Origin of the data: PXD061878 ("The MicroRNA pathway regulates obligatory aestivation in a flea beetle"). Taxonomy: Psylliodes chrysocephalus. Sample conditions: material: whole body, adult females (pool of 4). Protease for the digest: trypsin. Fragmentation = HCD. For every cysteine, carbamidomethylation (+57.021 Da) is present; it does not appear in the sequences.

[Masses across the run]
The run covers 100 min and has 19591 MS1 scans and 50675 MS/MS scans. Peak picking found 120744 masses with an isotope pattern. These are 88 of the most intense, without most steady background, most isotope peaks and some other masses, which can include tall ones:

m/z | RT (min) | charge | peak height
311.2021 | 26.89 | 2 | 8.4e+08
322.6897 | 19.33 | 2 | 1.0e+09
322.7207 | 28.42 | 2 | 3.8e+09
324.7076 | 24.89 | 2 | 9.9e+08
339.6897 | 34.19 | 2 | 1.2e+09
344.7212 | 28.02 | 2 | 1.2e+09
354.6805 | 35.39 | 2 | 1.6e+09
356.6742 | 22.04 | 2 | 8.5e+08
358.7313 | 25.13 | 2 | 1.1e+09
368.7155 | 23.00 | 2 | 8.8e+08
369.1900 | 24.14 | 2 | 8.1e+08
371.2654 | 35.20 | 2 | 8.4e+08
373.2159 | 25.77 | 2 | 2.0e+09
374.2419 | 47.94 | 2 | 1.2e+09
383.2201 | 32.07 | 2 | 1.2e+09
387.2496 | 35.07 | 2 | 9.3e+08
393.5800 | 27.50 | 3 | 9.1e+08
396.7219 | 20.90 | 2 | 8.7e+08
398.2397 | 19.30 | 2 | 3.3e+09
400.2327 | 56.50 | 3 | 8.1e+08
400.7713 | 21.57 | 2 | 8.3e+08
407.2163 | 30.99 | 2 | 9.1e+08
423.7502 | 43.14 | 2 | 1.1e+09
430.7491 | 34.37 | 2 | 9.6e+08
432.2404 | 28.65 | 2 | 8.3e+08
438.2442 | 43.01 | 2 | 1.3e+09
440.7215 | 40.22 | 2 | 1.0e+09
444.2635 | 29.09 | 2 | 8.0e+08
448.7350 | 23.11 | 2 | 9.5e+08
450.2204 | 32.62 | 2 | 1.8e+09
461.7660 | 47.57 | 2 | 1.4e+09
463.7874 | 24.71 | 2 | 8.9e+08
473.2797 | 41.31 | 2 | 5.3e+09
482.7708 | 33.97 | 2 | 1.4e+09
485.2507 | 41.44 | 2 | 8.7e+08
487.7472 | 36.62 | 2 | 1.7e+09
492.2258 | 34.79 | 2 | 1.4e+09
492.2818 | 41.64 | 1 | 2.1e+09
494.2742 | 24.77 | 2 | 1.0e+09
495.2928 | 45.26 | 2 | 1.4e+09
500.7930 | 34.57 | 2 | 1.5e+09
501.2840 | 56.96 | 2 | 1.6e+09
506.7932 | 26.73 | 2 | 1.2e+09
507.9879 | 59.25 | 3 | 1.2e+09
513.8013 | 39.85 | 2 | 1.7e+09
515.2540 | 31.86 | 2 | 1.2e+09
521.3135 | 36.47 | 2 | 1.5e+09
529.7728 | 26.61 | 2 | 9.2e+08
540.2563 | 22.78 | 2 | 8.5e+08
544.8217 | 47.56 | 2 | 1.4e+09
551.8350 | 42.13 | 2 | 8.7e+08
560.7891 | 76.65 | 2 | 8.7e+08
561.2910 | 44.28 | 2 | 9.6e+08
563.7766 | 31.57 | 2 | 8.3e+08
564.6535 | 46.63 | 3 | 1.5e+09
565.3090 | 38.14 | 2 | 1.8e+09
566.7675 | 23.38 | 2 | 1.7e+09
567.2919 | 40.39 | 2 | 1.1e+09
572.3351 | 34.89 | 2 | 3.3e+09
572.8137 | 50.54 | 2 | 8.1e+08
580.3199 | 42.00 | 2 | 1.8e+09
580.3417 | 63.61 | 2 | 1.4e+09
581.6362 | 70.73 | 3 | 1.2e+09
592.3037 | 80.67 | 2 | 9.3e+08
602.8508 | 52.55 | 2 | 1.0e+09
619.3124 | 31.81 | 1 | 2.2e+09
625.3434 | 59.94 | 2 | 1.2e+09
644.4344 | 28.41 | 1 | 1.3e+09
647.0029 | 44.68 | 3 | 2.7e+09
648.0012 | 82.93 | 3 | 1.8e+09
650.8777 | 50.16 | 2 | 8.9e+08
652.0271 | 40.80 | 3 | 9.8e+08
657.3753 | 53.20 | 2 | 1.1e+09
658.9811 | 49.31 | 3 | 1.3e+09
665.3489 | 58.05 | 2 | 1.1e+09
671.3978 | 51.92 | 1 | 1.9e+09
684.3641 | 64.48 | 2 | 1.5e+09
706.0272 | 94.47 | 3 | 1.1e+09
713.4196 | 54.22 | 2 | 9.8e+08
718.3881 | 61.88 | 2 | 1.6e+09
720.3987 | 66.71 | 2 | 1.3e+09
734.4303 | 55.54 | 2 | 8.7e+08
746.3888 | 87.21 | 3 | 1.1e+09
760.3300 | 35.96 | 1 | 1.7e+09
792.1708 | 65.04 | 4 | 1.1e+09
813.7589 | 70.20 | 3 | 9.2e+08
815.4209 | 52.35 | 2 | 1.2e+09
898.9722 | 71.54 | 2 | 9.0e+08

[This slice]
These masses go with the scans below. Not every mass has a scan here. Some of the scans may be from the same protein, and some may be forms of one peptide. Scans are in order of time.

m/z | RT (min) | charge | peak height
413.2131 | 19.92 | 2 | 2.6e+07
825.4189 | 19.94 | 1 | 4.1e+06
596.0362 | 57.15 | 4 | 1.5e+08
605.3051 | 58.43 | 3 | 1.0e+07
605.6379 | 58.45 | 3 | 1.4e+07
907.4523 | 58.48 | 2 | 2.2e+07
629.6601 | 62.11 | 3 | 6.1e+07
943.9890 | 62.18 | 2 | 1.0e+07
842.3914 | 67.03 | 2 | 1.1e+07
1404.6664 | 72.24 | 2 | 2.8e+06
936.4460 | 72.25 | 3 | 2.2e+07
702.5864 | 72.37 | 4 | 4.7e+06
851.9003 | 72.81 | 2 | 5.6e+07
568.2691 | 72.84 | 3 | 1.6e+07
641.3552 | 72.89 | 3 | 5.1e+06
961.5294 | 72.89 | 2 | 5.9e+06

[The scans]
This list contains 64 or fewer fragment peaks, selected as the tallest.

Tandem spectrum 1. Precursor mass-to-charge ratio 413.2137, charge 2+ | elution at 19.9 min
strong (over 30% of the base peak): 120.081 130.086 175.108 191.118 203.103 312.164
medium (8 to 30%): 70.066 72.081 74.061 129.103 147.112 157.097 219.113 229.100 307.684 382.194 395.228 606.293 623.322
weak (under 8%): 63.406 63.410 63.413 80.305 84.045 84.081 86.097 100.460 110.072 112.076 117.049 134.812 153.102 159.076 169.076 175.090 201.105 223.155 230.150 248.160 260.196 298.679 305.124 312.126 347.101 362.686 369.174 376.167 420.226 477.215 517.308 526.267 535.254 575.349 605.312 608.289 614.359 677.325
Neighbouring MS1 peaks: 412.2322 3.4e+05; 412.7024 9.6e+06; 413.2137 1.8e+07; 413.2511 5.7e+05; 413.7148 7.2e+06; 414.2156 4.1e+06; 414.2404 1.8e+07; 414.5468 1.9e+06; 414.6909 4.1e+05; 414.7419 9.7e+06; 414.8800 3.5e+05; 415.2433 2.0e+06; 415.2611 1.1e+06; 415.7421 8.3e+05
Top candidate: TTPMFTK 0.99
Annotated peaks:
m/z 147.112: y1
m/z 248.160: y2
m/z 395.228: y3
m/z 526.267: y4
m/z 623.322: y5
m/z 312.164: y5^2
m/z 362.686: y6^2
m/z 203.103: b2
m/z 129.103: y1-H2O
m/z 130.086: y1-NH3
m/z 230.150: y2-H2O
m/z 605.312: y5-H2O
m/z 606.293: y5-NH3
m/z 74.061: a1
m/z 175.108: a2
m/z 201.105: PM-CO internal
m/z 229.100: PM internal
m/z 376.167: PMF internal
m/z 477.215: TPMF internal
m/z 70.066: Imm-P
m/z 84.081: Imm-K-NH3
m/z 120.081: Imm-F

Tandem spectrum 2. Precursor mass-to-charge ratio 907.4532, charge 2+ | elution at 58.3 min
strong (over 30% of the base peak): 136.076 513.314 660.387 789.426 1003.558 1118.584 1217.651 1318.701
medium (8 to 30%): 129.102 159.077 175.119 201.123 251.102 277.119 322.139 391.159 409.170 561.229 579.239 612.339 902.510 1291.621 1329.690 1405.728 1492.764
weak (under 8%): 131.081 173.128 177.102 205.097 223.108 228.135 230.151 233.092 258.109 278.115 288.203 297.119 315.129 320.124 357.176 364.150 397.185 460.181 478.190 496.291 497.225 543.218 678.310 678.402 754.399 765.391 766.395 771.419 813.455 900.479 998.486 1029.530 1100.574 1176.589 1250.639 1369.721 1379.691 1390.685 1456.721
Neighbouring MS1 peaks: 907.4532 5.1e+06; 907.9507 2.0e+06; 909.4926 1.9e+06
Top candidate: SAYSSTVDTLEFPQIR 0.99
Annotated peaks:
m/z 175.119: y1
m/z 288.203: y2
m/z 513.314: y4
m/z 660.387: y5
m/z 789.426: y6
m/z 902.510: y7
m/z 1003.558: y8
m/z 1118.584: y9
m/z 1217.651: y10
m/z 1318.701: y11
m/z 1405.728: y12
m/z 1492.764: y13
m/z 159.077: b2
m/z 322.139: b3
m/z 409.170: b4
m/z 496.291: y4-NH3
m/z 771.419: y6-H2O
m/z 1100.574: y9-H2O
m/z 391.159: b4-H2O
m/z 478.190: b5-H2O
m/z 579.239: b6-H2O
m/z 678.310: b7-H2O
m/z 131.081: a2
m/z 173.128: TV-CO internal
m/z 201.123: TV internal
m/z 223.108: YS-CO internal
m/z 233.092: YS-H2O internal
m/z 251.102: YS internal
m/z 277.119: EF internal
m/z 136.076: Imm-Y

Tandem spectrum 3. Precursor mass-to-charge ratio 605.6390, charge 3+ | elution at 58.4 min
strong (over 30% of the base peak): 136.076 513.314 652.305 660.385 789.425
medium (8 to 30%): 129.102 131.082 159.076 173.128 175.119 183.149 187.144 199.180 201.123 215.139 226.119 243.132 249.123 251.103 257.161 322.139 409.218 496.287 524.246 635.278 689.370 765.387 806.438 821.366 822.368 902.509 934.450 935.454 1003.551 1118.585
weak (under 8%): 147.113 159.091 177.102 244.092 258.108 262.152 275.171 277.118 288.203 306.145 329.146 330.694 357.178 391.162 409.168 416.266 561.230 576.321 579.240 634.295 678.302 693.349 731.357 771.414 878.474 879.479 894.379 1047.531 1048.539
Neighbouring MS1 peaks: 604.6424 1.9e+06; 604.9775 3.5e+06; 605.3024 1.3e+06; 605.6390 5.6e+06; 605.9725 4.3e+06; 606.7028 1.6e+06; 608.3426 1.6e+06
Top candidate: SAYSSTVDTLEFPQIR isolated at M+1 0.99
Annotated peaks:
m/z 175.119: y1
m/z 288.203: y2
m/z 416.266: y3
m/z 513.314: y4
m/z 257.161: y4^2
m/z 660.385: y5
m/z 330.694: y5^2
m/z 789.425: y6
m/z 902.509: y7
m/z 1003.551: y8
m/z 1118.585: y9
m/z 159.076: b2
m/z 322.139: b3
m/z 409.168: b4
m/z 496.287: y4-NH3
m/z 771.414: y6-H2O
m/z 391.162: b4-H2O
m/z 579.240: b6-H2O
m/z 678.302: b7-H2O
m/z 894.379: b9-H2O
m/z 131.082: a2
m/z 173.128: TV-CO internal
m/z 187.144: TL-CO internal
m/z 201.123: TV internal
m/z 215.139: TL internal
m/z 226.119: PQ internal
m/z 243.132: LE internal
m/z 249.123: EF-CO internal
m/z 251.103: YS internal
m/z 277.118: EF internal
m/z 136.076: Imm-Y

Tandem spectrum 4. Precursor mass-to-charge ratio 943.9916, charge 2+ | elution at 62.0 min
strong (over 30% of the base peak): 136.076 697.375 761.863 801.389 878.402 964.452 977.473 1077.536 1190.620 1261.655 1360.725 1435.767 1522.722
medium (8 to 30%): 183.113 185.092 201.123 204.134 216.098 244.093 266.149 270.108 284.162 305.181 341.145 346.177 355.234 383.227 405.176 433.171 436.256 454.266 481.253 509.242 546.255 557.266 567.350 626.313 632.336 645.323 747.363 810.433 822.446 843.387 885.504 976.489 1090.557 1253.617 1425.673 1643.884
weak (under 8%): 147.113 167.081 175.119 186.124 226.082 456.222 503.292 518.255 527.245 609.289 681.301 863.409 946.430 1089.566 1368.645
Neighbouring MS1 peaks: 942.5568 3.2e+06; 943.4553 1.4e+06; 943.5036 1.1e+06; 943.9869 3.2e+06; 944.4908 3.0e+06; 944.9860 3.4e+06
Top candidate: NEPSVVAIIYPFTGDHK 0.90
Annotated peaks:
m/z 147.113: y1
m/z 456.222: y4
m/z 557.266: y5
m/z 801.389: y7
m/z 964.452: y8
m/z 1077.536: y9
m/z 1190.620: y10
m/z 1261.655: y11
m/z 1360.725: y12
m/z 1643.884: y15
m/z 822.446: y15^2
m/z 244.093: b2
m/z 341.145: b3
m/z 527.245: b5
m/z 626.313: b6
m/z 810.433: b8
m/z 226.082: b2-H2O
m/z 509.242: b5-H2O
m/z 609.289: b6-NH3
m/z 216.098: a2
m/z 266.149: PSV-H2O internal
m/z 284.162: PSV internal
m/z 346.177: PFT internal
m/z 383.227: PSVV internal
m/z 454.266: PSVVA internal
m/z 567.350: PSVVAI internal
m/z 136.076: Imm-Y

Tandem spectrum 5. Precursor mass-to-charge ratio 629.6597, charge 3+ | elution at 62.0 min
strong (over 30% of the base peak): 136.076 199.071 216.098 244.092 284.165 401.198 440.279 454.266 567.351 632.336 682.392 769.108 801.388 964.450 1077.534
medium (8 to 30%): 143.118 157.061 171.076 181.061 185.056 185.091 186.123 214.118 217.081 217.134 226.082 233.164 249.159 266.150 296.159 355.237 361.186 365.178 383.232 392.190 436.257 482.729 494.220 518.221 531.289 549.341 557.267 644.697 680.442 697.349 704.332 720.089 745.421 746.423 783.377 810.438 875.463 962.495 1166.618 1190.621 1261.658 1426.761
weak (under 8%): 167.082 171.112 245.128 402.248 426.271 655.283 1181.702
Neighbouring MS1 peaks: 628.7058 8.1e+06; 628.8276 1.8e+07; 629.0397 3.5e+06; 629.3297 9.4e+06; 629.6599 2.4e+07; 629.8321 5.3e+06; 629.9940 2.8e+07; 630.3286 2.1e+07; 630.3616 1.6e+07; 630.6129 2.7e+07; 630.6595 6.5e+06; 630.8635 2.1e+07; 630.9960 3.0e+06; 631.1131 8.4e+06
The same neutral mass as scan 4, at another charge and at about the same time. The peaks in common include scan 4's b2, b8, y5, y7, y8, y9, y10 and y11.
Top candidate: NEPSVVAIIYPFTGDHK 0.99
Annotated peaks:
m/z 557.267: y5
m/z 704.332: y6
m/z 801.388: y7
m/z 401.198: y7^2
m/z 964.450: y8
m/z 482.729: y8^2
m/z 1077.534: y9
m/z 1190.621: y10
m/z 1261.658: y11
m/z 244.092: b2
m/z 697.349: b7
m/z 810.438: b8
m/z 783.377: y7-H2O
m/z 392.190: y7-H2O^2
m/z 226.082: b2-H2O
m/z 1166.618: b11-NH3
m/z 216.098: a2
m/z 383.232: PSVV internal
m/z 454.266: PSVVA internal
m/z 518.221: PFTGD internal
m/z 567.351: PSVVAI internal
m/z 655.283: PFTGDH internal
m/z 136.076: Imm-Y

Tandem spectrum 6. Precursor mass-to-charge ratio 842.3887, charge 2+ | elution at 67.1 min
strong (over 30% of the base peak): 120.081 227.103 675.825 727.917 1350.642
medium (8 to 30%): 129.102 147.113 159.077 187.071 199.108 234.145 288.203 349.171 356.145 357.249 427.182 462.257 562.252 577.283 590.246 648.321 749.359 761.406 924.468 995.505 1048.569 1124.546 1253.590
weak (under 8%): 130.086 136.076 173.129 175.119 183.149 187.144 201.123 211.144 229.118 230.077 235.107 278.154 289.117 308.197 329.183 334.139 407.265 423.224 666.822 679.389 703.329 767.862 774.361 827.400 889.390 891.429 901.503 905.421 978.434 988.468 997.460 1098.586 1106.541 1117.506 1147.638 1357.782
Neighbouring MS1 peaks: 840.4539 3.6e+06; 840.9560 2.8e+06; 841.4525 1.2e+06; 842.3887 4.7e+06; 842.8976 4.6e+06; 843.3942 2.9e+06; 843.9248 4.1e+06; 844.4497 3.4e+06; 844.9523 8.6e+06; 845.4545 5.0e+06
Top candidate: DAFPEEAYIADLDSK 0.99
Annotated peaks:
m/z 147.113: y1
m/z 234.145: y2
m/z 349.171: y3
m/z 462.257: y4
m/z 577.283: y5
m/z 648.321: y6
m/z 761.406: y7
m/z 924.468: y8
m/z 995.505: y9
m/z 1124.546: y10
m/z 1253.590: y11
m/z 1350.642: y12
m/z 675.825: y12^2
m/z 749.359: y13^2
m/z 187.071: b2
m/z 334.139: b3
m/z 129.102: y1-H2O
m/z 130.086: y1-NH3
m/z 1106.541: y10-H2O
m/z 666.822: y12-H2O^2
m/z 159.077: a2
m/z 199.108: PE-CO internal
m/z 201.123: DL-CO internal
m/z 227.103: PE internal
m/z 229.118: DL internal
m/z 235.107: AY internal
m/z 356.145: PEE internal
m/z 427.182: PEEA internal
m/z 590.246: PEEAY internal
m/z 703.329: PEEAYI internal
m/z 120.081: Imm-F
m/z 136.076: Imm-Y

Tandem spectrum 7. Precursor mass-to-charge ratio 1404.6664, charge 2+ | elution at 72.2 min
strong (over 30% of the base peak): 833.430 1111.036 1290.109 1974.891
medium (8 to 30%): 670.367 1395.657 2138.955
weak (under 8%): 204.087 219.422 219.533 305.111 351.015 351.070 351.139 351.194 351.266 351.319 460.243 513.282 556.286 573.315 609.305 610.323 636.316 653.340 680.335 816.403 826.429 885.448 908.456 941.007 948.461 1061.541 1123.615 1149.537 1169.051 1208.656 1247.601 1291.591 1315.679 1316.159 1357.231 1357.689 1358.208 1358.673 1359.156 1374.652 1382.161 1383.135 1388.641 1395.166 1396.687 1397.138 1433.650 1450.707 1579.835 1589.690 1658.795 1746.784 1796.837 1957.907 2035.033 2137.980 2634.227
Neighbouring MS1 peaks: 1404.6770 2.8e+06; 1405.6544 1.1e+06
Top candidate: LDATADFVCRPQWGEIDYPPPFGR isolated at M+1 0.90
Annotated peaks:
m/z 573.315: y5
m/z 670.367: y6
m/z 833.430: y7
m/z 948.461: y8
m/z 1061.541: y9
m/z 1247.601: y11
m/z 1658.795: y14
m/z 1111.036: y18^2
m/z 1290.109: y22^2
m/z 1149.537: b10
m/z 1374.652: b12
m/z 1746.784: b15
m/z 1974.891: b17
m/z 2137.980: b18
m/z 556.286: y5-NH3
m/z 653.340: y6-NH3
m/z 816.403: y7-NH3
m/z 1395.166: precursor-H2O^2
m/z 1395.657: precursor-NH3^2

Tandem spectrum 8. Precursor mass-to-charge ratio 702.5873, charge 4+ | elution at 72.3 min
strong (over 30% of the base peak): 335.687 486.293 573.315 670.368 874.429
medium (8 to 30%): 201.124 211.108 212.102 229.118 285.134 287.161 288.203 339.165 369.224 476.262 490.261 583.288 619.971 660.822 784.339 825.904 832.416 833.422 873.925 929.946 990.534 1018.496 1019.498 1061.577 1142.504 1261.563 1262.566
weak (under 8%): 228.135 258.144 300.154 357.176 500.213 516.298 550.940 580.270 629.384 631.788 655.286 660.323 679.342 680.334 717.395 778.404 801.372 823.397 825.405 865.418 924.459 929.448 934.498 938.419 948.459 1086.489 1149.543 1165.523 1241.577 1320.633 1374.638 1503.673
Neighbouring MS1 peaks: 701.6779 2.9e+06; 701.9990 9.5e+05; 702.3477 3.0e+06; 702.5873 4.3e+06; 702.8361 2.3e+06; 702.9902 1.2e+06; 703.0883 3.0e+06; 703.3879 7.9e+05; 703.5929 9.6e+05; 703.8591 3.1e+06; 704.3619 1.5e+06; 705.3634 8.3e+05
Top candidate: LDATADFVCRPQWGEIDYPPPFGR 0.90
Annotated peaks:
m/z 476.262: y4
m/z 573.315: y5
m/z 287.161: y5^2
m/z 670.368: y6
m/z 335.687: y6^2
m/z 948.459: y8
m/z 229.118: b2
m/z 300.154: b3
m/z 1149.543: b10
m/z 1374.638: b12
m/z 211.108: b2-H2O
m/z 201.124: a2

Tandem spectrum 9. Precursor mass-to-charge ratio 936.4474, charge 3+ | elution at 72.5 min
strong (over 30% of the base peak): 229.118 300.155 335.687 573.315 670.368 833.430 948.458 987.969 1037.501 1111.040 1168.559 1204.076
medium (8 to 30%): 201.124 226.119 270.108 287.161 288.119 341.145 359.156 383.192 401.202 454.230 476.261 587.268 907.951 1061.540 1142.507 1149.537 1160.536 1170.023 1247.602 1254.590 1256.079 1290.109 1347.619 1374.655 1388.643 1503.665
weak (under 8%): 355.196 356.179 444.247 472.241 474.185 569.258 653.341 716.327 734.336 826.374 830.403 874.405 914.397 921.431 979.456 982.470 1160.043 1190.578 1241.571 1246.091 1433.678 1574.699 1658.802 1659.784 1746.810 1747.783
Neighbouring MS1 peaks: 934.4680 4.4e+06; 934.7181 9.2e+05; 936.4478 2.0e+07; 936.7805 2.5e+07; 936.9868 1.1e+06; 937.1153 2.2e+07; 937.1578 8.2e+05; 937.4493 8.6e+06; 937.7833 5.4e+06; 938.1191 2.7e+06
The same neutral mass as scan 8, at another charge and at about the same time. The peaks in common include scan 8's b10, b12, y4, y5, y5^2, y6, y6^2 and y8.
Top candidate: LDATADFVCRPQWGEIDYPPPFGR 0.99
Annotated peaks:
m/z 476.261: y4
m/z 573.315: y5
m/z 287.161: y5^2
m/z 670.368: y6
m/z 335.687: y6^2
m/z 833.430: y7
m/z 948.458: y8
m/z 1061.540: y9
m/z 1190.578: y10
m/z 1247.602: y11
m/z 1433.678: y12
m/z 1658.802: y14
m/z 907.951: y15^2
m/z 1037.501: y17^2
m/z 1111.040: y18^2
m/z 1168.559: y19^2
m/z 1204.076: y20^2
m/z 1254.590: y21^2
m/z 1290.109: y22^2
m/z 1347.619: y23^2
m/z 229.118: b2
m/z 300.155: b3
m/z 401.202: b4
m/z 472.241: b5
m/z 587.268: b6
m/z 734.336: b7
m/z 1149.537: b10
m/z 1374.655: b12
m/z 653.341: y6-NH3
m/z 1160.043: y19-NH3^2
m/z 1246.091: y21-NH3^2
m/z 383.192: b4-H2O
m/z 454.230: b5-H2O
m/z 569.258: b6-H2O
m/z 716.327: b7-H2O
m/z 921.431: b16-H2O^2
m/z 201.124: a2
m/z 444.247: a5
m/z 226.119: PQ internal
m/z 270.108: DAT-H2O internal
m/z 288.119: DAT internal
m/z 359.156: DATA internal
m/z 1160.536: y19-NH3^2 isotope

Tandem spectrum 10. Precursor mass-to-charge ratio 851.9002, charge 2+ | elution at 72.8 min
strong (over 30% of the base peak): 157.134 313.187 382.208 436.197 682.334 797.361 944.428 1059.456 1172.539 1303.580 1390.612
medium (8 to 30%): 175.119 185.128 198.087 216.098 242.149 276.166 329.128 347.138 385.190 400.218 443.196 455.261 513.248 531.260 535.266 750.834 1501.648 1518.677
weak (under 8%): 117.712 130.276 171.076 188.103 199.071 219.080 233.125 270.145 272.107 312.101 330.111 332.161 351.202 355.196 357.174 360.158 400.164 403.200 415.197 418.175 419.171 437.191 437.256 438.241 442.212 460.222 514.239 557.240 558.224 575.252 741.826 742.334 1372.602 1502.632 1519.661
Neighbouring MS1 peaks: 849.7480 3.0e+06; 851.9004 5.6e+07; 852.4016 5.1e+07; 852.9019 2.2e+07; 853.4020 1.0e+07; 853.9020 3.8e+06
Top candidate: AIQSMLDFDFVCTR 0.99
Annotated peaks:
m/z 175.119: y1
m/z 276.166: y2
m/z 436.197: y3
m/z 535.266: y4
m/z 682.334: y5
m/z 797.361: y6
m/z 944.428: y7
m/z 1059.456: y8
m/z 1172.539: y9
m/z 1303.580: y10
m/z 1390.612: y11
m/z 1518.677: y12
m/z 185.128: b2
m/z 313.187: b3
m/z 400.218: b4
m/z 531.260: b5
m/z 419.171: y3-NH3
m/z 1372.602: y11-H2O
m/z 1501.648: y12-NH3
m/z 750.834: y12-H2O^2
m/z 382.208: b4-H2O
m/z 513.248: b5-H2O
m/z 157.134: a2
m/z 188.103: QS-CO internal
m/z 198.087: QS-H2O internal
m/z 216.098: QS internal
m/z 219.080: SM internal
m/z 242.149: IQ internal
m/z 329.128: QSM-H2O internal
m/z 332.161: SML internal
m/z 347.138: QSM internal
m/z 360.158: MLD internal
m/z 460.222: IQSM internal

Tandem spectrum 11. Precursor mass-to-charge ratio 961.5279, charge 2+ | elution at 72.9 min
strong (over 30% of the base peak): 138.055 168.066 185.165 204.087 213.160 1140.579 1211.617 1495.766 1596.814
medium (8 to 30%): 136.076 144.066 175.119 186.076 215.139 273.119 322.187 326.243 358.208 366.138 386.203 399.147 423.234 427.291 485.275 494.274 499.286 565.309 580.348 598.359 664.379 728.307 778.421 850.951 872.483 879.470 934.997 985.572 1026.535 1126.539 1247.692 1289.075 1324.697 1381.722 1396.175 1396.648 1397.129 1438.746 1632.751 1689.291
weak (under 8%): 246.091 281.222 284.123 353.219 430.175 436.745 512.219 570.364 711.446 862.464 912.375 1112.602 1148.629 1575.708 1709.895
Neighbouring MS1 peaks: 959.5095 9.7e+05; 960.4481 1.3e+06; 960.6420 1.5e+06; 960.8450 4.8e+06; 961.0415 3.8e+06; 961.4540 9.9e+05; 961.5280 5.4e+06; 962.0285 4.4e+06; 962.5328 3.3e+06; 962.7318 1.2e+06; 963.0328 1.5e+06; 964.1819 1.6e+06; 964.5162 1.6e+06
Top candidate: VLITGGGIANFTNVAATFR 0.99
Annotated peaks:
m/z 175.119: y1
m/z 322.187: y2
m/z 423.234: y3
m/z 494.274: y4
m/z 565.309: y5
m/z 664.379: y6
m/z 778.421: y7
m/z 879.470: y8
m/z 1026.535: y9
m/z 1140.579: y10
m/z 1211.617: y11
m/z 1324.697: y12
m/z 1381.722: y13
m/z 1438.746: y14
m/z 1495.766: y15
m/z 1596.814: y16
m/z 1709.895: y17
m/z 213.160: b2
m/z 326.243: b3
m/z 427.291: b4
m/z 598.359: b7
m/z 711.446: b8
m/z 580.348: b7-H2O
m/z 185.165: a2
m/z 570.364: a7
m/z 215.139: IT internal
m/z 273.119: TGGG internal
m/z 386.203: TNVA internal

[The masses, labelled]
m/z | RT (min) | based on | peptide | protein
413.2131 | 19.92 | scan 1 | TTPMFTK | ATP-citrate synthase (A0A9P0CK62)
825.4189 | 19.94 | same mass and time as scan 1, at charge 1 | TTPMFTK | ATP-citrate synthase (A0A9P0CK62)
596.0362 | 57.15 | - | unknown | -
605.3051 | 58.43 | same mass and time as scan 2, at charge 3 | SAYSSTVDTLEFPQIR | ATP-citrate synthase (A0A9P0CK62)
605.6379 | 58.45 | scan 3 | SAYSSTVDTLEFPQIR isolated at M+1 | ATP-citrate synthase (A0A9P0CK62)
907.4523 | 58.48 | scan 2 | SAYSSTVDTLEFPQIR | ATP-citrate synthase (A0A9P0CK62)
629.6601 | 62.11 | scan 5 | NEPSVVAIIYPFTGDHK | ATP-citrate synthase (A0A9P0CK62)
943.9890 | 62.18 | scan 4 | NEPSVVAIIYPFTGDHK | ATP-citrate synthase (A0A9P0CK62)
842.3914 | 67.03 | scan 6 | DAFPEEAYIADLDSK | ATP-citrate synthase (A0A9P0CK62)
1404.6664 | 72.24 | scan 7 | LDATADFVCRPQWGEIDYPPPFGR isolated at M+1 | ATP-citrate synthase (A0A9P0CK62)
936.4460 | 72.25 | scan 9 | LDATADFVCRPQWGEIDYPPPFGR | ATP-citrate synthase (A0A9P0CK62)
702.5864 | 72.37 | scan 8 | LDATADFVCRPQWGEIDYPPPFGR | ATP-citrate synthase (A0A9P0CK62)
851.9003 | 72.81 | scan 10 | AIQSMLDFDFVCTR | ATP-citrate synthase (A0A9P0CK62)
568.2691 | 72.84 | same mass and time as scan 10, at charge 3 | AIQSMLDFDFVCTR | ATP-citrate synthase (A0A9P0CK62)
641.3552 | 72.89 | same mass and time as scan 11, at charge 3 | VLITGGGIANFTNVAATFR | ATP-citrate synthase (A0A9P0CK62)
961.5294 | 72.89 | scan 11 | VLITGGGIANFTNVAATFR | ATP-citrate synthase (A0A9P0CK62)

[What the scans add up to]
- Scans 1, 2, 3, 4, 5, 6, 7, 8, 9, 10 and 11: 7 peptides of ATP-citrate synthase (PSYICH_LOCUS3022, A0A9P0CK62). These scans cover residues 220-258, 336-354, 487-493, 506-536 and 575-590 of its 1101 residues.